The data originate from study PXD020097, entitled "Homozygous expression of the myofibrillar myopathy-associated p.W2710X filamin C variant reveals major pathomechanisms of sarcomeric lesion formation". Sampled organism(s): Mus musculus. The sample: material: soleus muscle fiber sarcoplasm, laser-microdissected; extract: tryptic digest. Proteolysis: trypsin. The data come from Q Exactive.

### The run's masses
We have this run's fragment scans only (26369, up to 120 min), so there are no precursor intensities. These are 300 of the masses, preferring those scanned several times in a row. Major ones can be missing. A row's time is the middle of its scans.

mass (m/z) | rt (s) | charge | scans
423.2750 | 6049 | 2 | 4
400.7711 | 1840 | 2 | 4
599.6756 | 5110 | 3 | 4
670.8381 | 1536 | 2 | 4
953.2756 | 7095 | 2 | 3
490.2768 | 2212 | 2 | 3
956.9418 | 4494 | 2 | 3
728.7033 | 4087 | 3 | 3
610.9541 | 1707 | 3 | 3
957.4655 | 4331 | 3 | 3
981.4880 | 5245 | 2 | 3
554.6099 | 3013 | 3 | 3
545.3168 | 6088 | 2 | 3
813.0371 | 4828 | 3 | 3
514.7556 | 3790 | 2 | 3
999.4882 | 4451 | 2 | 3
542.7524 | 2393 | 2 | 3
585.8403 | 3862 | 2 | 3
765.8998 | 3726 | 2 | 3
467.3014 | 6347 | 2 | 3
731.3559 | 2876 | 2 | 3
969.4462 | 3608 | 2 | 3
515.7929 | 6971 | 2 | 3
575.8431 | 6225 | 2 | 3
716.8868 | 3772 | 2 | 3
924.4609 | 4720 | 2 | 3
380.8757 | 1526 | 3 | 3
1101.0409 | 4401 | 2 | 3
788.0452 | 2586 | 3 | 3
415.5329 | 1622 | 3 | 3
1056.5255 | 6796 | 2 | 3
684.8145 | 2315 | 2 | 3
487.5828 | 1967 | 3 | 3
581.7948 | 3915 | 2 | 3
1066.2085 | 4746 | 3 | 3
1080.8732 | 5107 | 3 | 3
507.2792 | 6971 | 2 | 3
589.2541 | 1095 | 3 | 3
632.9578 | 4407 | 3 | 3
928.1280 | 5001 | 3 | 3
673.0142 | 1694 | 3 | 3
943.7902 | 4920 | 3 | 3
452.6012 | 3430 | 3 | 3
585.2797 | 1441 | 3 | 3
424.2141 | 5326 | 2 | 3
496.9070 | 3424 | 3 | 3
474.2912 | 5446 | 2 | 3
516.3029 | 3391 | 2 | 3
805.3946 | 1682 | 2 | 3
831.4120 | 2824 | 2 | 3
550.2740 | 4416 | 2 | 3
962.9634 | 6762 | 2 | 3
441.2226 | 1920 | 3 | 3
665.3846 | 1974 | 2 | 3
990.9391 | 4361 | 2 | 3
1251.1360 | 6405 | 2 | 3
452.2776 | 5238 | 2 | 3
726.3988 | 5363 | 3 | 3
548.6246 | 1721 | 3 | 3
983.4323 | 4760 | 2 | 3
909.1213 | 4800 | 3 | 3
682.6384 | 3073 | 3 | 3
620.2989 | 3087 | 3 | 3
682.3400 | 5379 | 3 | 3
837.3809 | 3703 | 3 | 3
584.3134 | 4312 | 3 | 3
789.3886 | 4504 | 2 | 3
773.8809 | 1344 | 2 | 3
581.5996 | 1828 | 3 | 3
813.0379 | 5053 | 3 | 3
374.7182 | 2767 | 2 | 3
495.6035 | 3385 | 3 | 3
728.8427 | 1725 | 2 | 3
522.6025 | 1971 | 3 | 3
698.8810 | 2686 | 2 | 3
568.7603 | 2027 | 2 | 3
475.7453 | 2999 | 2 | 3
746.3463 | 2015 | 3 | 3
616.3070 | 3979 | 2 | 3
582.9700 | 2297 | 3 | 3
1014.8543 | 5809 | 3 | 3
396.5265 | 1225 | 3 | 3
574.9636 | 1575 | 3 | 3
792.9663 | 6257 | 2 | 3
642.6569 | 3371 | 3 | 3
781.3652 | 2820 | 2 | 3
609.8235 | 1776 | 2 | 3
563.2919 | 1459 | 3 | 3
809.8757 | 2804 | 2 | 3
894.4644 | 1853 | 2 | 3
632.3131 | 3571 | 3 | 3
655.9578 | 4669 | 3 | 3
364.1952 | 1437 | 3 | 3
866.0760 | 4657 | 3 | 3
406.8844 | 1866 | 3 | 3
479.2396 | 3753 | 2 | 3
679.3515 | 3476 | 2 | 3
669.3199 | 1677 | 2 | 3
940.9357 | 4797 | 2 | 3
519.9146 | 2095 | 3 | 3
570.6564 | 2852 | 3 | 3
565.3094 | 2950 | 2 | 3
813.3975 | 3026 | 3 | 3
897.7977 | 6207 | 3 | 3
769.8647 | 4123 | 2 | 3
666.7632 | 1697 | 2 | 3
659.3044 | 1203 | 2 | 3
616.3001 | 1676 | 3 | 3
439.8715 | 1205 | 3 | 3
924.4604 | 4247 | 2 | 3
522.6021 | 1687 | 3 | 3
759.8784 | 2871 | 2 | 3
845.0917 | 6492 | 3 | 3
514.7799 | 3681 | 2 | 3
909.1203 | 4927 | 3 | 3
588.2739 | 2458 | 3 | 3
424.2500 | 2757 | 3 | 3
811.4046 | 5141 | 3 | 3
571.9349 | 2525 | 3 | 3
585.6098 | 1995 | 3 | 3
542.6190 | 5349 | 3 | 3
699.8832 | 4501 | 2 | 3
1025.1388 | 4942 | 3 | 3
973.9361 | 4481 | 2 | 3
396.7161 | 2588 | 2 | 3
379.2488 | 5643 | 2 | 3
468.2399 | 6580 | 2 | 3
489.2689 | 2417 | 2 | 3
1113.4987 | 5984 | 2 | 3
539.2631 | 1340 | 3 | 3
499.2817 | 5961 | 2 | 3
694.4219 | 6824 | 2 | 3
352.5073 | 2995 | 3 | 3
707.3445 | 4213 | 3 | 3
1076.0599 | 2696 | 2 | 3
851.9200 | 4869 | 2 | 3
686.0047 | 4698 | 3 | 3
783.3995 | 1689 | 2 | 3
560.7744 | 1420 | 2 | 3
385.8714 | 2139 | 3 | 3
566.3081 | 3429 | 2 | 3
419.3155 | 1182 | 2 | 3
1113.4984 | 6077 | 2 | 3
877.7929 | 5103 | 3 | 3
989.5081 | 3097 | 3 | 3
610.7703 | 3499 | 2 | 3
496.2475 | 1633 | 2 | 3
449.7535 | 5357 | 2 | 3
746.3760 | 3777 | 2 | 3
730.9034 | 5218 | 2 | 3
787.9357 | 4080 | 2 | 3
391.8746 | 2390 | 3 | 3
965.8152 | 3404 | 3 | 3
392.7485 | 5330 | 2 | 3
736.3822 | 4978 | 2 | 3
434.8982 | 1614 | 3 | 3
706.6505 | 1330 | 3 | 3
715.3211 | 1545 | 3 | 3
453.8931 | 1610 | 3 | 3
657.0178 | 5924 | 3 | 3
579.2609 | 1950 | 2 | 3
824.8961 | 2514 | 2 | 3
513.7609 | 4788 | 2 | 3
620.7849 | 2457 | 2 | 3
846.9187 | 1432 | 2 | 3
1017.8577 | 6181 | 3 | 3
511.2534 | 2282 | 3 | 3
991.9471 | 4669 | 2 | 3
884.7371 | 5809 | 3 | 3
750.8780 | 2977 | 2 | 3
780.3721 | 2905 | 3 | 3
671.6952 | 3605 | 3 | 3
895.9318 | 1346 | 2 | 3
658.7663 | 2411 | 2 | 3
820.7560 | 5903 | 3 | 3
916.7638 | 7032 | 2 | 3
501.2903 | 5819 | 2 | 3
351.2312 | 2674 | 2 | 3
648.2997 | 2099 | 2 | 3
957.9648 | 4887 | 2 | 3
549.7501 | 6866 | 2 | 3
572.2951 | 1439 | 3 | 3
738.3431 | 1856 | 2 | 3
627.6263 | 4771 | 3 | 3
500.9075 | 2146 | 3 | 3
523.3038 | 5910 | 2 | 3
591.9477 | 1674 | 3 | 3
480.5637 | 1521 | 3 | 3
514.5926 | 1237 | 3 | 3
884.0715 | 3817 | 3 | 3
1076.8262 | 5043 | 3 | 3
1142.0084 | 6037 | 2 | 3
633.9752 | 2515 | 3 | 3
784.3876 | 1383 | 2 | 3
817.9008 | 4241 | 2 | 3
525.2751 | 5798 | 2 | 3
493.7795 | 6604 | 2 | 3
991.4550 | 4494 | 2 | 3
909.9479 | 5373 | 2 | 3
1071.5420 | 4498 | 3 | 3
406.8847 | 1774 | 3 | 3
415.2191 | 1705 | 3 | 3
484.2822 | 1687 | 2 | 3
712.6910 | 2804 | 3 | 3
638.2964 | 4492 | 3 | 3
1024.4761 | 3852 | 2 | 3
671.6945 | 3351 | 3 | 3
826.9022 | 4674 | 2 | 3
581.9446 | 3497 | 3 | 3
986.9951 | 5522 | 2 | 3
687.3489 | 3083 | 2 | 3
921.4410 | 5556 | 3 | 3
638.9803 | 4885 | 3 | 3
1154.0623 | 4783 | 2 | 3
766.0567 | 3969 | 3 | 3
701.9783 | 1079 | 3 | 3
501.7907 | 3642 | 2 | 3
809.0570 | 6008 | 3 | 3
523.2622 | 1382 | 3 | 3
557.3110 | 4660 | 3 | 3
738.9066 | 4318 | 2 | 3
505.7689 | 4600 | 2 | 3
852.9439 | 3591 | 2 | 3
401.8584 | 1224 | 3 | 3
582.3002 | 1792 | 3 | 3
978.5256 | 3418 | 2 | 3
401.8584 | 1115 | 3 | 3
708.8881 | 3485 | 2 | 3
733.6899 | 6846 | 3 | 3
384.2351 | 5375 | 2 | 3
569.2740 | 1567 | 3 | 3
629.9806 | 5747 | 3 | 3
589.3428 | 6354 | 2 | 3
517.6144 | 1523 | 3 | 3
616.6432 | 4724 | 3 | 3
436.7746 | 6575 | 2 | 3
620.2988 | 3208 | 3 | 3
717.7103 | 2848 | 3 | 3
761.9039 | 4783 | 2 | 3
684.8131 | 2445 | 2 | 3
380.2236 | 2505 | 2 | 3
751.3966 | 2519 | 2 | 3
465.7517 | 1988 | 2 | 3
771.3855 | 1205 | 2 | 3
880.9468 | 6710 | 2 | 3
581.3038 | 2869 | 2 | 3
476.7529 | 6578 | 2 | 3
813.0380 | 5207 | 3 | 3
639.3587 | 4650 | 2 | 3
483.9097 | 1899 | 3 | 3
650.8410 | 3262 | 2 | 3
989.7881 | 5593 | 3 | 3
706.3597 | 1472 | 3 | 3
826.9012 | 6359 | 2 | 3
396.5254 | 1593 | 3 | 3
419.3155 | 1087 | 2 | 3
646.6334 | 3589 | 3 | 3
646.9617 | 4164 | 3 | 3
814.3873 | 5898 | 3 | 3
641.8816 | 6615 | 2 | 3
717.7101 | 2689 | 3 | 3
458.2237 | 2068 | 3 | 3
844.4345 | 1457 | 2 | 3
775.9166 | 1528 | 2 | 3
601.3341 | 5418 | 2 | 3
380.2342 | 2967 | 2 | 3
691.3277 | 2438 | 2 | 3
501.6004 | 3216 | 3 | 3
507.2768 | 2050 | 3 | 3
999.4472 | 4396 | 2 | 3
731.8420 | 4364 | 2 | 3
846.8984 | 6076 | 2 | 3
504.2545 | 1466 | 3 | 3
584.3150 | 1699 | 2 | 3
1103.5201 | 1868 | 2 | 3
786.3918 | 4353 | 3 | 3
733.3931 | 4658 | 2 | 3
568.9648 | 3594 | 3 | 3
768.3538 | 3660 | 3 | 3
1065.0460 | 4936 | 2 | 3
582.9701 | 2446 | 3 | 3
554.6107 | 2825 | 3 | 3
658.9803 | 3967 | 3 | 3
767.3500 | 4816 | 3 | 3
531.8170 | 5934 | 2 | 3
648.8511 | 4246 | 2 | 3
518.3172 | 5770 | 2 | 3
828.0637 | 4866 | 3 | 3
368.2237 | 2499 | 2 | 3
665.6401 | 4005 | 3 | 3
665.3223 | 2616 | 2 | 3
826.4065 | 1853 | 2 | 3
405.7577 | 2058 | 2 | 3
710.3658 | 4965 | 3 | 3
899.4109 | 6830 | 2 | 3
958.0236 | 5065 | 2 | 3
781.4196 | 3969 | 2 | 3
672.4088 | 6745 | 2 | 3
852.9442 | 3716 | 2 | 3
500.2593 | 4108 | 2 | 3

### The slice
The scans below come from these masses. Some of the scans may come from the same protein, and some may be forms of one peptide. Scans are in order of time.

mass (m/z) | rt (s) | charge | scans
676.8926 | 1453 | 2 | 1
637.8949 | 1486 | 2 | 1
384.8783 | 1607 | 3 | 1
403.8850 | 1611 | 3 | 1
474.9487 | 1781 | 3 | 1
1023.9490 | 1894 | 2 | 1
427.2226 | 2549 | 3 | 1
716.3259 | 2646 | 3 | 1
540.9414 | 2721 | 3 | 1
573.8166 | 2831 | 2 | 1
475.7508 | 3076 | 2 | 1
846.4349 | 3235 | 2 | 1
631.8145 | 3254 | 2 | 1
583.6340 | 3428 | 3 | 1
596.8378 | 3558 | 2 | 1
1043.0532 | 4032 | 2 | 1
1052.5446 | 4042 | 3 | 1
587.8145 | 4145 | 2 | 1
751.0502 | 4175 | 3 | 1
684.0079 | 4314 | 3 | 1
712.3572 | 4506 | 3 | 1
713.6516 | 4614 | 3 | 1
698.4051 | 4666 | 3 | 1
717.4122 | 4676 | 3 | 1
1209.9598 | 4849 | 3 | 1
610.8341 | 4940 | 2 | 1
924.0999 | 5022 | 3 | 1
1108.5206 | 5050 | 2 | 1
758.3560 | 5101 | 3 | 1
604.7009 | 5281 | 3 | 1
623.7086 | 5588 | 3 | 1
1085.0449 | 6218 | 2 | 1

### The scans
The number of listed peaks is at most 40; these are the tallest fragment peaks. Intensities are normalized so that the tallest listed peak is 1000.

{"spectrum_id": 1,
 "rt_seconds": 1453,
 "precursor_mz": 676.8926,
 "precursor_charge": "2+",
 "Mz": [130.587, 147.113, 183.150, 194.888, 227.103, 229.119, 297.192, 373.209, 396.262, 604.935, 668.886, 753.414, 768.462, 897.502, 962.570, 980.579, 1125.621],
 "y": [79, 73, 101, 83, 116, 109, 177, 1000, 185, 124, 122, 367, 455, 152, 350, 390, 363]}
Fragment ions: 147.113 = y1 +K; 373.209 = y3 +PE; 768.462 = y7; 897.502 = y8 +E; 1125.621 = y10 +EV; 753.414 = b7; 980.579 = b9 +KV; 962.570 = b9-H2O; 227.103 = internal EP; 229.119 = internal VE; 297.192 = internal PAK; 396.262 = internal PAKV
What it could be:
1) KVEVEPAKVPEK (99%)
Source protein: Titin (Ttn, A2ASS6)

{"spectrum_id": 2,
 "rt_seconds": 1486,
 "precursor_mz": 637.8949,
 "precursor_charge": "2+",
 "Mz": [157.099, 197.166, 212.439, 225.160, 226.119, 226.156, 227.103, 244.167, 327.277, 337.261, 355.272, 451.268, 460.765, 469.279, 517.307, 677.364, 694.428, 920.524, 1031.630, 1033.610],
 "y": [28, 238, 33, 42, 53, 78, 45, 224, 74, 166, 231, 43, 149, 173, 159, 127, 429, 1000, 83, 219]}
Fragment ions: 244.167 = y2 +PK; 469.279 = y4 +PQ; 694.428 = y6 +PK; 920.524 = y8 +PE; 460.765 = y8^2+; 1033.610 = y9 +L; 517.307 = y9^2+; 355.272 = b3 +KLL; 1031.630 = b9; 226.156 = y2-H2O; 451.268 = y4-H2O; 225.160 = b2-NH3; 337.261 = b3-H2O; 327.277 = a3; 226.119 = internal PQ; 227.103 = internal PE; 677.364 = internal PEPKPQ
What it could be:
1) KLLPEPKPQPK (99%)
Source protein: Titin (Ttn, A2ASS6)

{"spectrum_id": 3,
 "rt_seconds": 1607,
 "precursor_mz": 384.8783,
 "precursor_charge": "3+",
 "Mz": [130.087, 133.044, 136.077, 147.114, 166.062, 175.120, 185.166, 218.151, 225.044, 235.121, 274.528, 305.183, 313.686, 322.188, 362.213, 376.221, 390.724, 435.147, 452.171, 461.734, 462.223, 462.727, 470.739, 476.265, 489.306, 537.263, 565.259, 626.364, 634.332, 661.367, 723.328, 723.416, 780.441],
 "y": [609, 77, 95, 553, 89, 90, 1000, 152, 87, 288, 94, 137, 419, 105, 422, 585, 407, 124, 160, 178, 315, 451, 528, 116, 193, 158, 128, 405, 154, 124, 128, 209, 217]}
Fragment ions: 147.114 = y1 +K; 218.151 = y2 +A; 305.183 = y3 +S; 376.221 = y4 +A; 489.306 = y5 +I; 626.364 = y6 +H; 313.686 = y6^2+; 723.416 = y7 +P; 362.213 = y7^2+; 780.441 = y8 +G; 390.724 = y8^2+; 470.739 = y9^2+ +C[Carbamidomethyl]; 130.087 = y1-NH3; 461.734 = y9-H2O^2+; 462.223 = y9-NH3^2+; 185.166 = a2; 235.121 = internal PH; 322.188 = internal HIA; 452.171 = internal C[Carbamidomethyl]GPH; 133.044 = Imm-C(cam)
What it could be:
1) LVC[Carbamidomethyl]GPHIASAK (99%)
Source protein: Titin (Ttn, A2ASS6)

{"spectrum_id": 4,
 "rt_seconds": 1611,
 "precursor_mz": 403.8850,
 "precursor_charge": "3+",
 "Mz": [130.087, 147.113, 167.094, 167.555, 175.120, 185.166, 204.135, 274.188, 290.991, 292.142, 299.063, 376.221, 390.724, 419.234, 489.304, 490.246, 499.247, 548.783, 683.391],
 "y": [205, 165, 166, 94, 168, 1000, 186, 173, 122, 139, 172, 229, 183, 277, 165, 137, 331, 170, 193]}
Against scan 3, this peptide measures about 57.02 Da heavier. The peaks in common include scan 3's y1, y4 and y5. Shifted by that mass, divided by the ion's charge: that scan's y6 to 683.391, y7^2+ to 390.724, y8^2+ to 419.234, y9^2+ to 499.247.
Fragment ions: 147.113 = y1 +K; 376.221 = y4 +ASA; 489.304 = y5 +I; 683.391 = y6 +H[Carbamidomethyl]; 390.724 = y7^2+ +P; 419.234 = y8^2+ +G; 499.247 = y9^2+ +C[Carbamidomethyl]; 548.783 = y10^2+ +V; 130.087 = y1-NH3; 490.246 = y9-H2O^2+; 185.166 = a2; 292.142 = internal PH[Carbamidomethyl]
What it could be:
1) LVC[Carbamidomethyl]GPH[Carbamidomethyl]IASAK (90%)
Source protein: Titin (Ttn, A2ASS6)

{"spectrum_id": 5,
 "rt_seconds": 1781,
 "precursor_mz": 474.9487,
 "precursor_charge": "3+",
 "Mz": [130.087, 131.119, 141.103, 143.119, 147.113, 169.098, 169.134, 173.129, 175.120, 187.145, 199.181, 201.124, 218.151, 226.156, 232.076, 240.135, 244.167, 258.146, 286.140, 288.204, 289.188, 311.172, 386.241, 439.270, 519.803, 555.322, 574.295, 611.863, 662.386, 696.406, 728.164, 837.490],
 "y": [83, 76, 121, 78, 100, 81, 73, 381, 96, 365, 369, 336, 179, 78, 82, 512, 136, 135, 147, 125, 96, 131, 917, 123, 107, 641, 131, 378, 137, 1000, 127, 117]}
Fragment ions: 147.113 = y1 +K; 218.151 = y2 +A; 289.188 = y3 +A; 386.241 = y4 +P; 696.406 = y8; 555.322 = y11^2+ +K[Formyl]EK; 611.863 = y12^2+ +I; 662.386 = y13^2+ +T; 201.124 = b2 +VT; 130.087 = y1-NH3; 173.129 = a2; 141.103 = internal PA-CO; 169.098 = internal PA; 226.156 = internal KP; 240.135 = internal PAA; 258.146 = internal EK; 286.140 = internal K[Formyl]E; 311.172 = internal PAAA
What it could be:
1) VTIK[Formyl]EKPAAAPAAK (75%)
2) VTIKEK[Formyl]PAAAPAAK (15%)
Localization is not certain.
Source protein: Titin (Ttn, A2ASS6)

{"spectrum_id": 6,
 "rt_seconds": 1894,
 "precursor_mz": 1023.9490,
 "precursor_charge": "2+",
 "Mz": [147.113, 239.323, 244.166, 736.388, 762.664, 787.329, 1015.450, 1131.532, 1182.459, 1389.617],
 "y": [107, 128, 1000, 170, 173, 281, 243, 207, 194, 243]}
Fragment ions: 147.113 = y1 +K; 244.166 = y2 +P; 736.388 = y6; 1131.532 = y9 +HEE; 1389.617 = y11 +EE; 787.329 = b6
What it could be:
1) EVEHYEEHEEYVTEPK (90%)
Source protein: Titin (Ttn, A2ASS6)

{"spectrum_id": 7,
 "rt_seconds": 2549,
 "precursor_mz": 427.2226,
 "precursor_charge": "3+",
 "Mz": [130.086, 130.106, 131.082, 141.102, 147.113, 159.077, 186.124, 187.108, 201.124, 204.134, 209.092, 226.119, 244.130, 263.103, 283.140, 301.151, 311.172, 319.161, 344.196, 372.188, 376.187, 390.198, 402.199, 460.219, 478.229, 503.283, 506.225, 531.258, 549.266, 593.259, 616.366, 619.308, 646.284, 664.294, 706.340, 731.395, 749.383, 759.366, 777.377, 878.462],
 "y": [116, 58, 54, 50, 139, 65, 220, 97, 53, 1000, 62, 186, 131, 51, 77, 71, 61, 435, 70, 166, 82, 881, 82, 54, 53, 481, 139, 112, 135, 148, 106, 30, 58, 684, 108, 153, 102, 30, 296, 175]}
Fragment ions: 147.113 = y1 +K; 204.134 = y2 +G; 319.161 = y3 +D; 390.198 = y4 +A; 503.283 = y5 +I; 616.366 = y6 +I; 731.395 = y7 +D; 878.462 = y8 +F; 159.077 = b2 +AS; 402.199 = b4 +DK; 549.266 = b5 +F; 664.294 = b6 +D; 777.377 = b7 +I; 130.086 = y1-NH3; 186.124 = y2-H2O; 187.108 = y2-NH3; 301.151 = y3-H2O; 372.188 = y4-H2O; 531.258 = b5-H2O; 646.284 = b6-H2O; 759.366 = b7-H2O; 131.082 = a2; 749.383 = a7; 244.130 = internal DK; 263.103 = internal FD; 376.187 = internal FDI; 478.229 = internal SDKF; 506.225 = internal DKFD
What it could be:
1) ASDKFDIIADGK (99%)
Source protein: Titin (Ttn, A2ASS6)

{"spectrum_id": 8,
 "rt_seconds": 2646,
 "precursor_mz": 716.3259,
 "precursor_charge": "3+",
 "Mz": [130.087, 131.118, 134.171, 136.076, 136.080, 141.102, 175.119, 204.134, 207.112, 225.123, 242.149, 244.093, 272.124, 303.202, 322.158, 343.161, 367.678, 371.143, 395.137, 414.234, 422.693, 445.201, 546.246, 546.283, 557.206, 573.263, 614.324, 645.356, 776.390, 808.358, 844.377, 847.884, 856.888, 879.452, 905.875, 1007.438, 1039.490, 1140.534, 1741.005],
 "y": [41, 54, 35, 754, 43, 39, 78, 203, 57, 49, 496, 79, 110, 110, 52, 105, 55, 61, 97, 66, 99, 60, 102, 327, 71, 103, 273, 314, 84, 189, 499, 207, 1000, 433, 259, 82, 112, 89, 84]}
Fragment ions: 204.134 = y2 +GK; 303.202 = y3 +V; 546.283 = y5 +NE; 645.356 = y6 +V; 879.452 = y8 +YA; 1039.490 = y9 +C[Carbamidomethyl]; 1140.534 = y10 +T; 272.124 = b2 +[Carbamidomethyl]-VD; 844.377 = b8; 422.693 = b8^2+; 1007.438 = b9 +Y; 130.087 = y1-NH3; 414.234 = y4-H2O; 244.093 = internal NE; 343.161 = internal VNE; 395.137 = internal C[Carbamidomethyl]YA; 136.076 = Imm-Y
What it could be:
1) [Carbamidomethyl]-VDKGDSGQYTC[Carbamidomethyl]YAVNEVGK (70%)
2) anything else (30%)
Source protein: Titin (Ttn, A2ASS6), if the peptide is right

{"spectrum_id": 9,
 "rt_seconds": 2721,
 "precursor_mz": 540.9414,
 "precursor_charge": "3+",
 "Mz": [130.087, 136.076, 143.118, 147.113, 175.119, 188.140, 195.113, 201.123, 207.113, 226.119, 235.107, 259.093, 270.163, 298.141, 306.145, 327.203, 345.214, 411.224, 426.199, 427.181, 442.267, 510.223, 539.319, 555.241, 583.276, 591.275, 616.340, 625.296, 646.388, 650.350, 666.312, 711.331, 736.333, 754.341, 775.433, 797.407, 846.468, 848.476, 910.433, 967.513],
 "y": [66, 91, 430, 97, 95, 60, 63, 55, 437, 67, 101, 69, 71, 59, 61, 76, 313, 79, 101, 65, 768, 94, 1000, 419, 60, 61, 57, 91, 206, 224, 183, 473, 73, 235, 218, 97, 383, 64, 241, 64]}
Fragment ions: 147.113 = y1 +K; 345.214 = y3 +PT; 442.267 = y4 +P; 539.319 = y5 +P; 270.163 = y5^2+; 797.407 = y7 +EE; 967.513 = y9 +GI; 226.119 = b2 +[Carbamidomethyl]-AP; 426.199 = b4 +AE; 555.241 = b5 +E; 711.331 = b7 +VG; 130.087 = y1-NH3; 327.203 = y3-H2O; 650.350 = y6-H2O; 195.113 = internal PP; 259.093 = internal EE; 298.141 = internal PAE; 427.181 = internal PAEE; 583.276 = internal PAEEVG
What it could be:
1) [Carbamidomethyl]-APAEEVGIEEPPPTK (75%)
2) anything else (25%)
Source protein: Titin (Ttn, A2ASS6), if the peptide is right

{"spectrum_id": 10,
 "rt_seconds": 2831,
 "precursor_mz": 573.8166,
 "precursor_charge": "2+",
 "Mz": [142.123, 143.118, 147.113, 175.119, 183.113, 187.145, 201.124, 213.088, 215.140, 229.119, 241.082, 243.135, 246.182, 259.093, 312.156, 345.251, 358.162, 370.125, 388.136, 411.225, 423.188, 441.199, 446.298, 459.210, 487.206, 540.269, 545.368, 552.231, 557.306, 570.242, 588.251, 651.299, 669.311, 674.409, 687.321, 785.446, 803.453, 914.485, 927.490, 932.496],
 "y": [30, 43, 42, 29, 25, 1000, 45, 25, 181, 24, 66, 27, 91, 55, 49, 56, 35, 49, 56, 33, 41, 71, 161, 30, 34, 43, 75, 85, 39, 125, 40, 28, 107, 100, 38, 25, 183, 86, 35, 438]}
Fragment ions: 147.113 = y1 +K; 246.182 = y2 +V; 345.251 = y3 +V; 446.298 = y4 +T; 545.368 = y5 +V; 674.409 = y6 +E; 803.453 = y7 +E; 932.496 = y8 +E; 215.140 = b2 +TL; 785.446 = y7-H2O; 914.485 = y8-H2O; 187.145 = a2; 183.113 = internal VT-H2O; 201.124 = internal VT; 229.119 = internal EV; 241.082 = internal EE-H2O; 243.135 = internal LE; 259.093 = internal EE; 358.162 = internal EEV; 370.125 = internal EEE-H2O; 388.136 = internal EEE; 459.210 = internal EEVT; 487.206 = internal EEEV
What it could be:
1) TLEEEVTVVK (99%)
Source protein: Titin (Ttn, A2ASS6)

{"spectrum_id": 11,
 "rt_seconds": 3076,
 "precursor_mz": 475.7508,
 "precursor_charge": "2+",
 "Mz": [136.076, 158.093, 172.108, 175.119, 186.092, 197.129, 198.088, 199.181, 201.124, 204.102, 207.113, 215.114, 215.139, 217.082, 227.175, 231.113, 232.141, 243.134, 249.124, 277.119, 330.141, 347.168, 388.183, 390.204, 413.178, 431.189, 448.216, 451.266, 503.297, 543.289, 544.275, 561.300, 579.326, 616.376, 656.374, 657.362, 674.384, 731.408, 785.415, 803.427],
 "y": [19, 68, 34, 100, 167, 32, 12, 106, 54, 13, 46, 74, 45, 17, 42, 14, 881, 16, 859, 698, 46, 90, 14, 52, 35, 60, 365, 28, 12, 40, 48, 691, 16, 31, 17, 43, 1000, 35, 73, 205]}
Fragment ions: 175.119 = y1 +R; 232.141 = y2 +G; 347.168 = y3 +D; 448.216 = y4 +T; 561.300 = y5 +L; 674.384 = y6 +I; 803.427 = y7 +E; 277.119 = b2 +FE; 390.204 = b3 +I; 158.093 = y1-NH3; 215.114 = y2-NH3; 330.141 = y3-NH3; 431.189 = y4-NH3; 543.289 = y5-H2O; 544.275 = y5-NH3; 656.374 = y6-H2O; 657.362 = y6-NH3; 785.415 = y7-H2O; 249.124 = a2; 197.129 = internal LT-H2O; 199.181 = internal IL-CO; 215.139 = internal LT; 217.082 = internal TD; 227.175 = internal IL; 243.134 = internal EI
What it could be:
1) FEILTDGR (99%)
Source protein: Titin (Ttn, A2ASS6)

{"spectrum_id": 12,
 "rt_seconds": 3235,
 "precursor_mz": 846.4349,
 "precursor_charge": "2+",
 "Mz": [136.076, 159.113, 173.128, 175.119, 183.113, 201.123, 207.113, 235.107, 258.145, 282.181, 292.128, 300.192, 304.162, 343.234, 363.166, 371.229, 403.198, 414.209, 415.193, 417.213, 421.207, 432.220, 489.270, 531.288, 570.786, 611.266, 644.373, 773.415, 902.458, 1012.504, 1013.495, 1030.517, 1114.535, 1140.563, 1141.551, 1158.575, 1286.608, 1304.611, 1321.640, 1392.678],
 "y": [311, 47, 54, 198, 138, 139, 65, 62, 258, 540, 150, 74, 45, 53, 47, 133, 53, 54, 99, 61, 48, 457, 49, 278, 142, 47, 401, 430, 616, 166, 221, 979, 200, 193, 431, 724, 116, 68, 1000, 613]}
Fragment ions: 175.119 = y1 +R; 304.162 = y2 +E; 432.220 = y3 +Q; 531.288 = y4 +V; 644.373 = y5 +L; 773.415 = y6 +E; 902.458 = y7 +E; 1030.517 = y8 +Q; 1158.575 = y9 +Q; 1321.640 = y10 +Y; 1392.678 = y11 +A; 201.123 = b2 +IS; 300.192 = b3 +V; 371.229 = b4 +A; 414.209 = y3-H2O; 415.193 = y3-NH3; 1012.504 = y8-H2O; 1013.495 = y8-NH3; 1140.563 = y9-H2O; 1141.551 = y9-NH3; 570.786 = y9-H2O^2+; 1304.611 = y10-NH3; 183.113 = b2-H2O; 282.181 = b3-H2O; 173.128 = a2; 343.234 = a4; 207.113 = internal AY-CO; 235.107 = internal AY; 258.145 = internal SVA; 292.128 = internal YQ; 363.166 = internal AYQ; 421.207 = internal SVAY; 136.076 = Imm-Y
What it could be:
1) ISVAYQQEELVQER (99%)
Source protein: Titin (Ttn, A2ASS6)

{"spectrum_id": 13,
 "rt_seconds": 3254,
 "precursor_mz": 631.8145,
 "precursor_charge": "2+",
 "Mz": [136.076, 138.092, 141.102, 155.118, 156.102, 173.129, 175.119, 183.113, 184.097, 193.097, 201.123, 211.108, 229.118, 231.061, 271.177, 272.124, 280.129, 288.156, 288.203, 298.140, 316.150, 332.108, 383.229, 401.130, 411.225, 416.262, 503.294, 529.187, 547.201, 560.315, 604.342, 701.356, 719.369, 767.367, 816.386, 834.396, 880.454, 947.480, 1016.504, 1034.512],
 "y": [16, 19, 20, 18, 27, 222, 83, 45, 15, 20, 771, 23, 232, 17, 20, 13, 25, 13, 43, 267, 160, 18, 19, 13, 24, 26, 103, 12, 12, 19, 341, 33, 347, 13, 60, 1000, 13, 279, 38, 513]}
Fragment ions: 175.119 = y1 +R; 288.203 = y2 +I; 416.262 = y3 +Q; 503.294 = y4 +S; 604.342 = y5 +T; 719.369 = y6 +D; 834.396 = y7 +D; 947.480 = y8 +I; 1034.512 = y9 +S; 229.118 = b2 +DL; 316.150 = b3 +S; 271.177 = y2-NH3; 701.356 = y6-H2O; 816.386 = y7-H2O; 1016.504 = y9-H2O; 211.108 = b2-H2O; 298.140 = b3-H2O; 411.225 = b4-H2O; 201.123 = a2; 288.156 = a3; 231.061 = internal DD; 332.108 = internal DDT
What it could be:
1) DLSIDDTSQIR (99%)
Source protein: Titin (Ttn, A2ASS6)

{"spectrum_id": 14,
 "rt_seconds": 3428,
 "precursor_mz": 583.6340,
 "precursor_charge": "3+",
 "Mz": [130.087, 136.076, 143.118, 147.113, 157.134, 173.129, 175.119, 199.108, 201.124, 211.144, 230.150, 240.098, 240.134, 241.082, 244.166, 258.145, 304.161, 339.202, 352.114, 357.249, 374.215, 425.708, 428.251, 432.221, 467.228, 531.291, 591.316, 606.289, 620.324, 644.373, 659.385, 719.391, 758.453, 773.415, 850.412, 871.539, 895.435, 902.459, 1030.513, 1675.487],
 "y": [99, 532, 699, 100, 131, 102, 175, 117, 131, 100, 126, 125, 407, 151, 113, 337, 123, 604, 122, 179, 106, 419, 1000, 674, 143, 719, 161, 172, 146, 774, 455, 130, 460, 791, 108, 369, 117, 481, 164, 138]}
Relative to scan 12, this peptide measures about 57.02 Da heavier. Shared peaks include scan 12's y1, y2, y3, y4, y5, y6, y7 and y8. Moved by the same mass: that scan's b2 to 258.145, b4 to 428.251.
Fragment ions: 175.119 = y1 +R; 304.161 = y2 +E; 432.221 = y3 +Q; 531.291 = y4 +V; 644.373 = y5 +L; 773.415 = y6 +E; 902.459 = y7 +E; 1030.513 = y8 +Q; 258.145 = b2 +[Carbamidomethyl]-IS; 428.251 = b4 +VA; 591.316 = b5 +Y; 240.134 = b2-H2O; 339.202 = b3-H2O; 143.118 = a1; 230.150 = a2; 136.076 = Imm-Y
What it could be:
1) [Carbamidomethyl]-ISVAYQQEELVQER (75%)
2) anything else (25%)
Source protein: Titin (Ttn, A2ASS6), if the peptide is right

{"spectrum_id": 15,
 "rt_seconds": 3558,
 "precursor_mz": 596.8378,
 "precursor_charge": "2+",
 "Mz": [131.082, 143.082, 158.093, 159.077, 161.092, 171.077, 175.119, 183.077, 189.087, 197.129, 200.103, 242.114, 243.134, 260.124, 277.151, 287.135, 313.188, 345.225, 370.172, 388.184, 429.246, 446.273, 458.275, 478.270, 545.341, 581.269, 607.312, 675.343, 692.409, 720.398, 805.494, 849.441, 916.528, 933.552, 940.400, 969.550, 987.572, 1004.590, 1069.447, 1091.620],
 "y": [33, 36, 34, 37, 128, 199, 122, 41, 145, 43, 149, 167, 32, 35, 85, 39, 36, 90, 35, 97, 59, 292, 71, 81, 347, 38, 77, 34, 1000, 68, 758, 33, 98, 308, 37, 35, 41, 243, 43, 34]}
Fragment ions: 175.119 = y1 +R; 345.225 = y3 +GI; 446.273 = y4 +T; 545.341 = y5 +V; 692.409 = y6 +F; 805.494 = y7 +L; 933.552 = y8 +Q; 1004.590 = y9 +A; 1091.620 = y10 +S; 189.087 = b2 +TS; 260.124 = b3 +A; 388.184 = b4 +Q; 158.093 = y1-NH3; 429.246 = y4-NH3; 916.528 = y8-NH3; 458.275 = y8-H2O^2+; 987.572 = y9-NH3; 171.077 = b2-H2O; 242.114 = b3-H2O; 370.172 = b4-H2O; 161.092 = a2; 200.103 = internal AQ; 287.135 = internal SAQ; 313.188 = internal AQL
What it could be:
1) TSAQLFVTGIR (99%)
Source protein: Titin (Ttn, A2ASS6)
Likely co-fragmented peptide: ASGEHVTEEEIESLMK (3+, m/z 596.95): 159.077 = b2; 478.270 = y4; 581.269 = b6; 607.312 = y5; 720.398 = y6; 849.441 = y7; 940.400 = b9; 1069.447 = b10

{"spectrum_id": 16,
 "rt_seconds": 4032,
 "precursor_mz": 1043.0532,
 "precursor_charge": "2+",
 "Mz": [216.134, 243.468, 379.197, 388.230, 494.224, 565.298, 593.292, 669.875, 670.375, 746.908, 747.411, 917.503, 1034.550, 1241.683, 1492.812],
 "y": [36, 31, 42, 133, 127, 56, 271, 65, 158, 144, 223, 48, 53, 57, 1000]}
Fragment ions: 388.230 = y3 +VNR; 917.503 = y8; 1241.683 = y11 +PLN; 669.875 = y12^2+ +P; 1492.812 = y14 +PG; 746.908 = y14^2+; 216.134 = b2 +SK; 379.197 = b3 +Y; 494.224 = b4 +D; 593.292 = b5 +V; 565.298 = a5; 747.411 = y14^2+ isotope
What it could be:
1) SKYDVPGPPLNVTITDVNR (90%)
Source protein: Titin (Ttn, A2ASS6)

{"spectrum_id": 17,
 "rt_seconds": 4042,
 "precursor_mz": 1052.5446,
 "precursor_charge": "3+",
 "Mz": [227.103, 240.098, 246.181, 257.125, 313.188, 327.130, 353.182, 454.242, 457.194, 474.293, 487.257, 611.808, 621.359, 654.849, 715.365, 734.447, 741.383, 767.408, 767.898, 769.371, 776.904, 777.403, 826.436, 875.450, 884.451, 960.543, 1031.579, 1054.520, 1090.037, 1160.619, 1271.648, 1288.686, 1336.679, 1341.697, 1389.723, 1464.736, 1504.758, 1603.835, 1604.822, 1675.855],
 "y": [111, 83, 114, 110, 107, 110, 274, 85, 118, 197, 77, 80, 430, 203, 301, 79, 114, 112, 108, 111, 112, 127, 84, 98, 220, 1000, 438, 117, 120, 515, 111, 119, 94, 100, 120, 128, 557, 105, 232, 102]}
Fragment ions: 246.181 = y2 +VK; 474.293 = y4 +LD; 621.359 = y5 +F; 734.447 = y6 +I; 960.543 = y8 +PE; 1031.579 = y9 +A; 1160.619 = y10 +E; 1288.686 = y11 +Q; 1389.723 = y12 +T; 1504.758 = y13 +D; 1603.835 = y14 +V; 257.125 = b3 +QGA; 741.383 = b14^2+; 776.904 = b15^2+ +A; 826.436 = b16^2+ +V; 1271.648 = y11-NH3; 240.098 = b3-NH3; 327.130 = b4-NH3; 454.242 = b5-H2O; 767.408 = b8-NH3; 611.808 = b12-H2O^2+; 1336.679 = b13-NH3; 1464.736 = b14-NH3; 767.898 = b15-H2O^2+; 1054.520 = b20-NH3^2+; 1090.037 = b21-NH3^2+; 227.103 = internal PE; 313.188 = internal SKP; 457.194 = internal PTEE; 487.257 = internal PEIF; 715.365 = internal PEIFLD; 777.403 = b15^2+ isotope
What it could be:
1) QGASKPSKPTEEIQAVDTQEAPEIFLDVK (90%)
Source protein: Titin (Ttn, A2ASS6)

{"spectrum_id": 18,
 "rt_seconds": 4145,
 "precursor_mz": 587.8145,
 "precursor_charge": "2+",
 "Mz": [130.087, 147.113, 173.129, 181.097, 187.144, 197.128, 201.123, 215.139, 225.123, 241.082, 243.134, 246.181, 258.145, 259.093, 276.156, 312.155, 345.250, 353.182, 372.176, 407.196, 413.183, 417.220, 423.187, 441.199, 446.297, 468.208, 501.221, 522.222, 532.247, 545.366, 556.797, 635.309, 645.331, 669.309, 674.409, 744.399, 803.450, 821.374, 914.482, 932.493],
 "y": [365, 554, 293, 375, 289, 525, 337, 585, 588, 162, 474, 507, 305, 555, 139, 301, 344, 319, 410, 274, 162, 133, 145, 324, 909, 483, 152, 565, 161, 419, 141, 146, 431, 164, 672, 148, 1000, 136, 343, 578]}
Against scan 10, this peptide measures about 28.00 Da heavier. Shared peaks include scan 10's y1, y2, y3, y4, y5, y6, y7 and y8. Shifted by that mass: that scan's b2 to 243.134.
Fragment ions: 147.113 = y1 +K; 246.181 = y2 +V; 345.250 = y3 +V; 446.297 = y4 +T; 545.366 = y5 +V; 674.409 = y6 +E; 803.450 = y7 +E; 932.493 = y8 +E; 243.134 = b2 +[Formyl]-TL; 372.176 = b3 +E; 501.221 = b4 +E; 130.087 = y1-NH3; 914.482 = y8-H2O; 225.123 = b2-H2O; 215.139 = a2; 173.129 = internal VT-CO; 201.123 = internal VT; 241.082 = internal EE-H2O; 259.093 = internal EE
What it could be:
1) [Formyl]-TLEEEVTVVK (90%)
Source protein: Titin (Ttn, A2ASS6)

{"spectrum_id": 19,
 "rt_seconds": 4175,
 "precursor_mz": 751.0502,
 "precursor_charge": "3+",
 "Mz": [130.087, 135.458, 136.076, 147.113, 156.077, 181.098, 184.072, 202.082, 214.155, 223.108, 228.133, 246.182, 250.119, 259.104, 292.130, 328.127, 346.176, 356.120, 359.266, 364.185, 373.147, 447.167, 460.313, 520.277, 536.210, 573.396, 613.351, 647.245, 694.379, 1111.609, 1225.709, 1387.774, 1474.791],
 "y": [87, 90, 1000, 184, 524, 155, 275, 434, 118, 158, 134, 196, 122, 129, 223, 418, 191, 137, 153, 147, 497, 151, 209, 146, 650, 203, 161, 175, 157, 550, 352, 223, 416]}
Fragment ions: 147.113 = y1 +K; 246.182 = y2 +V; 359.266 = y3 +I; 460.313 = y4 +T; 573.396 = y5 +L; 1111.609 = y10; 694.379 = y12^2+ +YL; 1474.791 = y13 +S; 202.082 = b2 +[Carbamidomethyl]-SG; 259.104 = b3 +G; 373.147 = b4 +N; 536.210 = b5 +Y; 130.087 = y1-NH3; 184.072 = b2-H2O; 356.120 = b4-NH3; 647.245 = b6-NH3; 292.130 = internal YQ; 346.176 = internal ISY-H2O; 364.185 = internal ISY; 136.076 = Imm-Y
What it could be:
1) [Carbamidomethyl]-SGGNYQISYLENSAHLTIVK (75%)
2) anything else (25%)
Source protein: Titin (Ttn, A2ASS6), if the peptide is right

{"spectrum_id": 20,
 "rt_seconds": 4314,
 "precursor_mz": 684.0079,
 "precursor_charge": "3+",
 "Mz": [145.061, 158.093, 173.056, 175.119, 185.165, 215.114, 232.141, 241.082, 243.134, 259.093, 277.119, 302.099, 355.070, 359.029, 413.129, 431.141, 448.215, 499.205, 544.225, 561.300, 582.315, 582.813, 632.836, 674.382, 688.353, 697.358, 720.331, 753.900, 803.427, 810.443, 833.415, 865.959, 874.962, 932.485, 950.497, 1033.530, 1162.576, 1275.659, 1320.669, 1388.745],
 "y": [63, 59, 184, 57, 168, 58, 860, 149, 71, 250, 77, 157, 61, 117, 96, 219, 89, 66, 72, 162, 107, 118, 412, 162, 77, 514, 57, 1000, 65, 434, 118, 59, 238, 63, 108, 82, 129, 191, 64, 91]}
Relative to scan 11, this peptide measures about 1099.51 Da heavier. Recurring here: scan 11's y1, y2, y4, y5, y6 and y7.
Fragment ions: 175.119 = y1 +R; 232.141 = y2 +G; 448.215 = y4 +TD; 561.300 = y5 +L; 674.382 = y6 +I; 803.427 = y7 +E; 950.497 = y8 +F; 582.315 = y10^2+ +GR; 632.836 = y11^2+ +T; 697.358 = y12^2+ +E; 753.900 = y13^2+ +I; 810.443 = y14^2+ +I; 874.962 = y15^2+ +E; 173.056 = b2 +GD; 302.099 = b3 +E; 431.141 = b4 +E; 544.225 = b5 +I; 158.093 = y1-NH3; 215.114 = y2-NH3; 932.485 = y8-H2O; 688.353 = y12-H2O^2+; 865.959 = y15-H2O^2+; 413.129 = b4-H2O; 145.061 = a2; 241.082 = internal EE-H2O; 243.134 = internal EI; 259.093 = internal EE; 277.119 = internal FE; 582.813 = y10^2+ isotope
What it could be:
1) GDEEIIETGRFEILTDGR (99%)
Source protein: Titin (Ttn, A2ASS6)

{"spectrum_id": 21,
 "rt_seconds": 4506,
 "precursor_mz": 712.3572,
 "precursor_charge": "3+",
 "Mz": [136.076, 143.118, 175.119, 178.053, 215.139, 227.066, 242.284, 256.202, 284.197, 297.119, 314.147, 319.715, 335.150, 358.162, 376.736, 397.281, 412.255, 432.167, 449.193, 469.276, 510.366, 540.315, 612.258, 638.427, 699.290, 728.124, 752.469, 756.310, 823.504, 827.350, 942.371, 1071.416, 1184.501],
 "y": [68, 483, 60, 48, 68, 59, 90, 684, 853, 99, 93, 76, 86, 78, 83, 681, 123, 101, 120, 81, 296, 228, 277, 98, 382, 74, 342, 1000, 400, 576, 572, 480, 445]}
Fragment ions: 175.119 = y1 +R; 335.150 = y2 +C[Carbamidomethyl]; 449.193 = y3 +N; 612.258 = y4 +Y; 699.290 = y5 +S; 756.310 = y6 +G; 827.350 = y7 +A; 942.371 = y8 +D; 1071.416 = y9 +E; 1184.501 = y10 +L; 284.197 = b2 +[Carbamidomethyl]-IL; 397.281 = b3 +I; 510.366 = b4 +I; 638.427 = b5 +Q; 752.469 = b6 +N; 823.504 = b7 +A; 432.167 = y3-NH3; 143.118 = a1; 256.202 = a2; 314.147 = internal QNA; 358.162 = internal LED; 469.276 = internal IIQN; 136.076 = Imm-Y
What it could be:
1) [Carbamidomethyl]-ILIIQNAQLEDAGSYNC[Carbamidomethyl]R (70%)
2) anything else (30%)
Source protein: Titin (Ttn, A2ASS6), if the peptide is right

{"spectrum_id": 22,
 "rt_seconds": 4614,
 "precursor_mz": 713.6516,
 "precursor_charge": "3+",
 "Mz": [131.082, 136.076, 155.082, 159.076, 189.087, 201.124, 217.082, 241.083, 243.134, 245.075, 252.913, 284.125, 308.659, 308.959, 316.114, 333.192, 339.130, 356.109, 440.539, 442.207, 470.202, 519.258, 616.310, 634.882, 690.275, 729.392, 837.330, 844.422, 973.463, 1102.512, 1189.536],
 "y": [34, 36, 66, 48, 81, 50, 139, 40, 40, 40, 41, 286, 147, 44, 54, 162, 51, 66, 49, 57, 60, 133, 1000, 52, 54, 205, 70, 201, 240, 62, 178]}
Fragment ions: 333.192 = y2 +WK; 519.258 = y4 +GE; 616.310 = y5 +P; 308.659 = y5^2+; 729.392 = y6 +I; 844.422 = y7 +D; 973.463 = y8 +E; 1102.512 = y9 +E; 1189.536 = y10 +S; 217.082 = b2 +ES; 837.330 = b8; 690.275 = b7-H2O; 189.087 = a2; 131.082 = internal SA-CO; 155.082 = internal PG; 159.076 = internal SA; 201.124 = internal IS; 243.134 = internal EI; 245.075 = internal ED; 284.125 = internal PGE; 316.114 = internal DAE; 470.202 = internal PGEW
What it could be:
1) ESASFDAEISEEDIPGEWK (99%)
Source protein: Titin (Ttn, A2ASS6)

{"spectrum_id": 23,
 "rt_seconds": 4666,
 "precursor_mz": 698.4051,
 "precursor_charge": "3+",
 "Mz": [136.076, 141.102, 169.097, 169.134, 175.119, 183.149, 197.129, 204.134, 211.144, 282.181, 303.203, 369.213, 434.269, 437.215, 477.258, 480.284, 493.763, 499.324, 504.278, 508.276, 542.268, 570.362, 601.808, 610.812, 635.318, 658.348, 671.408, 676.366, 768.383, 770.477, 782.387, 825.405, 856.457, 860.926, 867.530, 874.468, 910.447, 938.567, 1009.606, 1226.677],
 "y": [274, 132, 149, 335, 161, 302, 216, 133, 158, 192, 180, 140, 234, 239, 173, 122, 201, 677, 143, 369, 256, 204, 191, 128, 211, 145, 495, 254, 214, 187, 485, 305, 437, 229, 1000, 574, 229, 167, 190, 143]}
Fragment ions: 204.134 = y2 +GK; 303.203 = y3 +V; 499.324 = y5 +PV; 570.362 = y6 +A; 671.408 = y7 +T; 770.477 = y8 +V; 867.530 = y9 +P; 434.269 = y9^2+; 938.567 = y10 +A; 1009.606 = y11 +A; 169.097 = b2 +AP; 508.276 = b5 +PIE; 676.366 = b7 +PA; 874.468 = b9 +PT; 1226.677 = b13; 856.457 = b9-H2O; 141.102 = a2; 480.284 = a5; 169.134 = internal PV-CO; 183.149 = internal PI-CO; 197.129 = internal PV; 211.144 = internal PI; 282.181 = internal PIA; 369.213 = internal APVT
What it could be:
1) APPIEPAPTPIAAPVTAPVVGK (99%)
Source protein: Titin (Ttn, A2ASS6)

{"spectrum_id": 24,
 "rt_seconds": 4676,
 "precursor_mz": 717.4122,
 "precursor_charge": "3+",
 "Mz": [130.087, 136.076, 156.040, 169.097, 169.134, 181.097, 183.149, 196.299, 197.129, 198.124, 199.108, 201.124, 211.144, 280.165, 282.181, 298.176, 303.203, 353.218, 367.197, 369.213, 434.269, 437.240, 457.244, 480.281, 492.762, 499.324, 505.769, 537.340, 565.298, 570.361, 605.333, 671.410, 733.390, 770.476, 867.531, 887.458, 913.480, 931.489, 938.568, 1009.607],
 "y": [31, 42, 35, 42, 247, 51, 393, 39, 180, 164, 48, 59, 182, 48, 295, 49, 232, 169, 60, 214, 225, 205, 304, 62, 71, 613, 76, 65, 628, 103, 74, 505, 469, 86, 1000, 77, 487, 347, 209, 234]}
Relative to scan 23, this peptide measures about 57.02 Da heavier. The peaks in common include scan 23's y5, y6, y7, y8, y9, y9^2+, y10 and y11. Shifted by that mass: scan 23's b5 to 565.298, b7 to 733.390, b9 to 931.489.
Fragment ions: 303.203 = y3 +VGK; 499.324 = y5 +PV; 570.361 = y6 +A; 671.410 = y7 +T; 770.476 = y8 +V; 867.531 = y9 +P; 434.269 = y9^2+; 938.568 = y10 +A; 1009.607 = y11 +A; 565.298 = b5; 733.390 = b7 +PA; 931.489 = b9 +PT; 130.087 = y1-NH3; 913.480 = b9-H2O; 198.124 = a2; 169.097 = internal PA; 169.134 = internal PV-CO; 181.097 = internal PT-H2O; 183.149 = internal PI-CO; 197.129 = internal PV; 199.108 = internal PT; 201.124 = internal VT; 211.144 = internal PI; 280.165 = internal PVT-H2O; 282.181 = internal PIA; 298.176 = internal PVT; 353.218 = internal PIAA; 367.197 = internal PAPT; 369.213 = internal APVT; 437.240 = internal PPIE; 480.281 = internal PTPIA; 605.333 = internal PPIEPA
What it could be:
1) [Carbamidomethyl]-APPIEPAPTPIAAPVTAPVVGK (70%)
2) APPIE[Carbamidomethyl]PAPTPIAAPVTAPVVGK (5%)
3) anything else (25%)
Localization is not certain.
Source protein: Titin (Ttn, A2ASS6), if the peptide is right

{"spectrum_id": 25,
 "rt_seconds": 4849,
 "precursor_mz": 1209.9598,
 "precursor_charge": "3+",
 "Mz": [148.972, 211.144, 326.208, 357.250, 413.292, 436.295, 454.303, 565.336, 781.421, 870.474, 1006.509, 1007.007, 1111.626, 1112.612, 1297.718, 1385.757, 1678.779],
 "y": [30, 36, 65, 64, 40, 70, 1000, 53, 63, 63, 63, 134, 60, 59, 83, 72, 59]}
Fragment ions: 357.250 = y3 +PLK; 454.303 = y4 +P; 870.474 = y7 +TWE; 1111.626 = y9 +QL; 1297.718 = y11 +SV; 781.421 = b7; 436.295 = y4-H2O; 565.336 = y5-H2O; 1006.509 = y18-NH3^2+; 211.144 = internal PI; 1007.007 = y18-NH3^2+ isotope
What it could be:
1) VADPIERPSPPVNLNASEQTQSSVQLTWEPPLK (60%)
2) anything else (40%)
Source protein: Titin (Ttn, A2ASS6), if the peptide is right

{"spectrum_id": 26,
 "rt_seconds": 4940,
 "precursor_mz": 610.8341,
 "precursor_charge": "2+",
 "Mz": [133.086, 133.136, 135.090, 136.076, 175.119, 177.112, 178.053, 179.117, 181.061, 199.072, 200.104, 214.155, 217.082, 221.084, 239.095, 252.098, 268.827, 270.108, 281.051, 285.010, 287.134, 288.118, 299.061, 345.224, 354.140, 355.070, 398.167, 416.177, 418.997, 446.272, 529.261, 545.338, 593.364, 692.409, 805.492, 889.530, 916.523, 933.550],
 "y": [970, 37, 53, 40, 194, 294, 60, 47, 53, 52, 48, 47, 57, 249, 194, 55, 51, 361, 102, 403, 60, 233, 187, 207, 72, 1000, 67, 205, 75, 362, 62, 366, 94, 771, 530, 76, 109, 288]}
Against scan 15, this peptide measures about 27.99 Da heavier. Recurring here: that scan's y1, y3, y4, y5, y6, y7 and y8. Moved by the same mass: scan 15's b2 to 217.082, b3 to 288.118, b4 to 416.177.
Fragment ions: 175.119 = y1 +R; 345.224 = y3 +GI; 446.272 = y4 +T; 545.338 = y5 +V; 692.409 = y6 +F; 805.492 = y7 +L; 933.550 = y8 +Q; 217.082 = b2 +[Formyl]-TS; 288.118 = b3 +A; 416.177 = b4 +Q; 529.261 = b5 +L; 916.523 = y8-NH3; 199.072 = b2-H2O; 270.108 = b3-H2O; 398.167 = b4-H2O; 200.104 = internal AQ; 287.134 = internal SAQ
What it could be:
1) [Formyl]-TSAQLFVTGIR (80%)
2) anything else (20%)
Source protein: Titin (Ttn, A2ASS6), if the peptide is right

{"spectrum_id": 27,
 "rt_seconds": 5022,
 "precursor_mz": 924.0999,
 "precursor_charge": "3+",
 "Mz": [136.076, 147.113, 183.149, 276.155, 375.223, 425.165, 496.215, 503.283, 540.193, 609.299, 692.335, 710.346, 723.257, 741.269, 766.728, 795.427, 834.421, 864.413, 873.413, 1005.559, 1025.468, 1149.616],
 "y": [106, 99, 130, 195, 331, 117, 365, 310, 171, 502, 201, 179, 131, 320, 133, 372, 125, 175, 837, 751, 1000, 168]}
Fragment ions: 147.113 = y1 +K; 276.155 = y2 +E; 375.223 = y3 +V; 795.427 = y7; 1005.559 = y9 +PL; 503.283 = y9^2+; 1149.616 = y11 +GS; 873.413 = y17^2+; 496.215 = b4; 609.299 = b5 +L; 710.346 = b6 +T; 1025.468 = b8 +WE; 864.413 = y17-H2O^2+; 692.335 = b6-H2O; 425.165 = internal PPDD; 540.193 = internal PPDDD; 136.076 = Imm-Y
What it could be:
1) [Carbamidomethyl]-DSVHLTWEPPDDDGGSPLTGYVVEK (35%)
2) anything else (65%)
Source protein: Titin (Ttn, A2ASS6), if the peptide is right

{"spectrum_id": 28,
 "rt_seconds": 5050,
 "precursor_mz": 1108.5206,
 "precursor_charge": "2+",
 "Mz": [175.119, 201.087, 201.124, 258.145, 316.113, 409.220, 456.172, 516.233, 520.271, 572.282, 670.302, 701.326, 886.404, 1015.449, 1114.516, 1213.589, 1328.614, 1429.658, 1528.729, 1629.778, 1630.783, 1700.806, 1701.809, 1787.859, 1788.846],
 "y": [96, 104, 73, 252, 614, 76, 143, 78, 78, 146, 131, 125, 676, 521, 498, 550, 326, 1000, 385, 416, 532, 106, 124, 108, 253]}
Fragment ions: 175.119 = y1 +R; 409.220 = y3 +SF; 572.282 = y4 +Y; 701.326 = y5 +E; 886.404 = y7 +GQ; 1015.449 = y8 +E; 1114.516 = y9 +V; 1213.589 = y10 +V; 1328.614 = y11 +D; 1429.658 = y12 +T; 1528.729 = y13 +V; 1629.778 = y14 +T; 1700.806 = y15 +A; 1787.859 = y16 +S; 201.087 = b2 +AE; 316.113 = b3 +D; 516.233 = b5 +LS; 670.302 = b7-H2O; 201.124 = internal LS; 1630.783 = y14 isotope; 1701.809 = y15 isotope
What it could be:
1) AEDLSATVTDVVEGQEYSFR (99%)
Source protein: Titin (Ttn, A2ASS6)

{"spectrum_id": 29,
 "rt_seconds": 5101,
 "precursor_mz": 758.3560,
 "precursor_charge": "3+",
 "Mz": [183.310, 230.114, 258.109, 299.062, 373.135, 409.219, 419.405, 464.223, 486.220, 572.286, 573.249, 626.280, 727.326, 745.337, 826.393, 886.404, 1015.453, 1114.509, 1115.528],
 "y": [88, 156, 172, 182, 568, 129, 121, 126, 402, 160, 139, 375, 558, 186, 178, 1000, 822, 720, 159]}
Against scan 28, the neutral mass is about 57.02 Da heavier. The peaks in common include scan 28's y3, y4, y7, y8 and y9. Shifted by that mass: that scan's b2 to 258.109, b3 to 373.135, b5 to 573.249.
Fragment ions: 409.219 = y3 +SFR; 572.286 = y4 +Y; 886.404 = y7 +GQE; 1015.453 = y8 +E; 1114.509 = y9 +V; 258.109 = b2 +[Carbamidomethyl]-AE; 373.135 = b3 +D; 486.220 = b4 +L; 573.249 = b5 +S; 745.337 = b7 +AT; 626.280 = b6-H2O; 727.326 = b7-H2O; 826.393 = b8-H2O; 230.114 = a2
What it could be:
1) [Carbamidomethyl]-AEDLSATVTDVVEGQEYSFR (75%)
2) anything else (25%)
Source protein: Titin (Ttn, A2ASS6), if the peptide is right

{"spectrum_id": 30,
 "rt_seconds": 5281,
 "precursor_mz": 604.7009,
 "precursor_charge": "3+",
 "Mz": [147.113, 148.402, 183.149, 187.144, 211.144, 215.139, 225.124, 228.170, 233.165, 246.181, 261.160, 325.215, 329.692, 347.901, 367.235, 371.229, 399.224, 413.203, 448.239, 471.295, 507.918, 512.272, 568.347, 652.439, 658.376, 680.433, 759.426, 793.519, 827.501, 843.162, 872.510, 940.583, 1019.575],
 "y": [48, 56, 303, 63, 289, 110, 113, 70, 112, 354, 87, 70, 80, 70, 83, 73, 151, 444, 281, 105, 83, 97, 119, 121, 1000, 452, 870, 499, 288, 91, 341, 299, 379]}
Fragment ions: 147.113 = y1 +K; 246.181 = y2 +V; 448.239 = y4 +SD; 658.376 = y6 +PL; 329.692 = y6^2+; 759.426 = y7 +T; 872.510 = y8 +I; 1019.575 = y9 +F; 228.170 = b2 +VK; 680.433 = b6; 793.519 = b7 +I; 940.583 = b8 +F; 211.144 = b2-NH3; 652.439 = a6; 187.144 = internal IT-CO; 215.139 = internal IT; 233.165 = internal IF-CO; 261.160 = internal IF; 371.229 = internal KEL; 399.224 = internal TPLS; 413.203 = internal PLSD; 471.295 = internal PLIF; 512.272 = internal PLSDV
What it could be:
1) VKELPLIFITPLSDVK (99%)
Source protein: Titin (Ttn, A2ASS6)

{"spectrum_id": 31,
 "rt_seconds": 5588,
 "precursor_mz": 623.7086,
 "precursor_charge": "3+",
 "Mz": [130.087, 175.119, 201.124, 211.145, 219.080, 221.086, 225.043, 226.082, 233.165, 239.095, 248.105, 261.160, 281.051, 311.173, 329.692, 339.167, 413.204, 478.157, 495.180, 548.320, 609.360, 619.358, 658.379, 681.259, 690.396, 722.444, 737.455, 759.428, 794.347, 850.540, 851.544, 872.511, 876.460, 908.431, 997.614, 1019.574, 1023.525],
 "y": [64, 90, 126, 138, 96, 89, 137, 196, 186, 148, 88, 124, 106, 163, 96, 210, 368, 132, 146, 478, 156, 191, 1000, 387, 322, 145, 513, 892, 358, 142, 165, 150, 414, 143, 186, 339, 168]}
Fragment ions: none
What it could be: not identified

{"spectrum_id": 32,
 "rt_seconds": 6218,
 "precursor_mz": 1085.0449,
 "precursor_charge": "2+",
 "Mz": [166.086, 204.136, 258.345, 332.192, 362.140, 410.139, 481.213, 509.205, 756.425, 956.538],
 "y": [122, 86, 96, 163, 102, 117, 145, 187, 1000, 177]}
Fragment ions: 204.136 = y2 +GK; 332.192 = y3 +Q; 756.425 = y7; 956.538 = y9 +TV; 362.140 = b3 +VM[Oxidation]D; 509.205 = b4 +F; 481.213 = a4; 410.139 = internal M[Oxidation]DF
What it could be:
1) VM[Oxidation]DFVTDLEFTVPDLVQGK (90%)
Source protein: Titin (Ttn, A2ASS6)

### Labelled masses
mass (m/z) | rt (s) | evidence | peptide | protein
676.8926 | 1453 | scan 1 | KVEVEPAKVPEK | Ttn
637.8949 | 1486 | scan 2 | KLLPEPKPQPK | Ttn
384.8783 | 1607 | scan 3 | LVC[Carbamidomethyl]GPHIASAK | Ttn
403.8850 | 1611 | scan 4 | LVC[Carbamidomethyl]GPH[Carbamidomethyl]IASAK | Ttn
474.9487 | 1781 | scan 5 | VTIK[Formyl]EKPAAAPAAK (site uncertain) | Ttn
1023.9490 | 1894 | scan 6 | EVEHYEEHEEYVTEPK | Ttn
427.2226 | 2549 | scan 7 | ASDKFDIIADGK | Ttn
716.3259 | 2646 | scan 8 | [Carbamidomethyl]-VDKGDSGQYTC[Carbamidomethyl]YAVNEVGK (uncertain) | Ttn, if the peptide is right
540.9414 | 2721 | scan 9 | [Carbamidomethyl]-APAEEVGIEEPPPTK (uncertain) | Ttn, if the peptide is right
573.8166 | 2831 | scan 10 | TLEEEVTVVK | Ttn
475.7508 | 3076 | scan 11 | FEILTDGR | Ttn
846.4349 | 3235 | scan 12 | ISVAYQQEELVQER | Ttn
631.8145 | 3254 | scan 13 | DLSIDDTSQIR | Ttn
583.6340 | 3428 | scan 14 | [Carbamidomethyl]-ISVAYQQEELVQER (uncertain) | Ttn, if the peptide is right
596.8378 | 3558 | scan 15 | TSAQLFVTGIR | Ttn
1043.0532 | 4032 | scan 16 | SKYDVPGPPLNVTITDVNR | Ttn
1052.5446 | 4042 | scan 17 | QGASKPSKPTEEIQAVDTQEAPEIFLDVK | Ttn
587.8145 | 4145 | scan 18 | [Formyl]-TLEEEVTVVK | Ttn
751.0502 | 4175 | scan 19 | [Carbamidomethyl]-SGGNYQISYLENSAHLTIVK (uncertain) | Ttn, if the peptide is right
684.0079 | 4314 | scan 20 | GDEEIIETGRFEILTDGR | Ttn
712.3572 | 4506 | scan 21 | [Carbamidomethyl]-ILIIQNAQLEDAGSYNC[Carbamidomethyl]R (uncertain) | Ttn, if the peptide is right
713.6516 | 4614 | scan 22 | ESASFDAEISEEDIPGEWK | Ttn
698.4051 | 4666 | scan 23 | APPIEPAPTPIAAPVTAPVVGK | Ttn
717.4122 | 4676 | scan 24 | [Carbamidomethyl]-APPIEPAPTPIAAPVTAPVVGK (uncertain) | Ttn, if the peptide is right
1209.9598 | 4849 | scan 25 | VADPIERPSPPVNLNASEQTQSSVQLTWEPPLK (uncertain) | Ttn, if the peptide is right
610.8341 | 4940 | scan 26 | [Formyl]-TSAQLFVTGIR (uncertain) | Ttn, if the peptide is right
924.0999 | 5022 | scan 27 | [Carbamidomethyl]-DSVHLTWEPPDDDGGSPLTGYVVEK (only a guess) | Ttn, if the peptide is right
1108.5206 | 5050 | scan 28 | AEDLSATVTDVVEGQEYSFR | Ttn
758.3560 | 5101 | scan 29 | [Carbamidomethyl]-AEDLSATVTDVVEGQEYSFR (uncertain) | Ttn, if the peptide is right
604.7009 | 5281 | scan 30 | VKELPLIFITPLSDVK | Ttn
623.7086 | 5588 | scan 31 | unknown | -
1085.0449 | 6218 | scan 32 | VM[Oxidation]DFVTDLEFTVPDLVQGK | Ttn

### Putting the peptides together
- Scans 1, 2, 3, 4, 5, 6, 7, 10, 11, 12, 13, 15, 16, 17, 18, 20, 22, 23, 28, 30 and 32: 19 peptides of Titin (Ttn, A2ASS6). These scans cover residues 9321-9334, 9617-9627, 10424-10435, 10649-10664, 11285-11298, 12725-12735, 12824-12845, 13006-13015, 13201-13219, 13315-13326, 13352-13362, 13624-13639, 13778-13788, 14287-14304, 14975-14993, 15034-15053, 15326-15344 and 15456-15484 of its 35213 residues. Scans 8, 9, 14, 19, 21, 24, 25, 26, 27 and 29 may belong here too.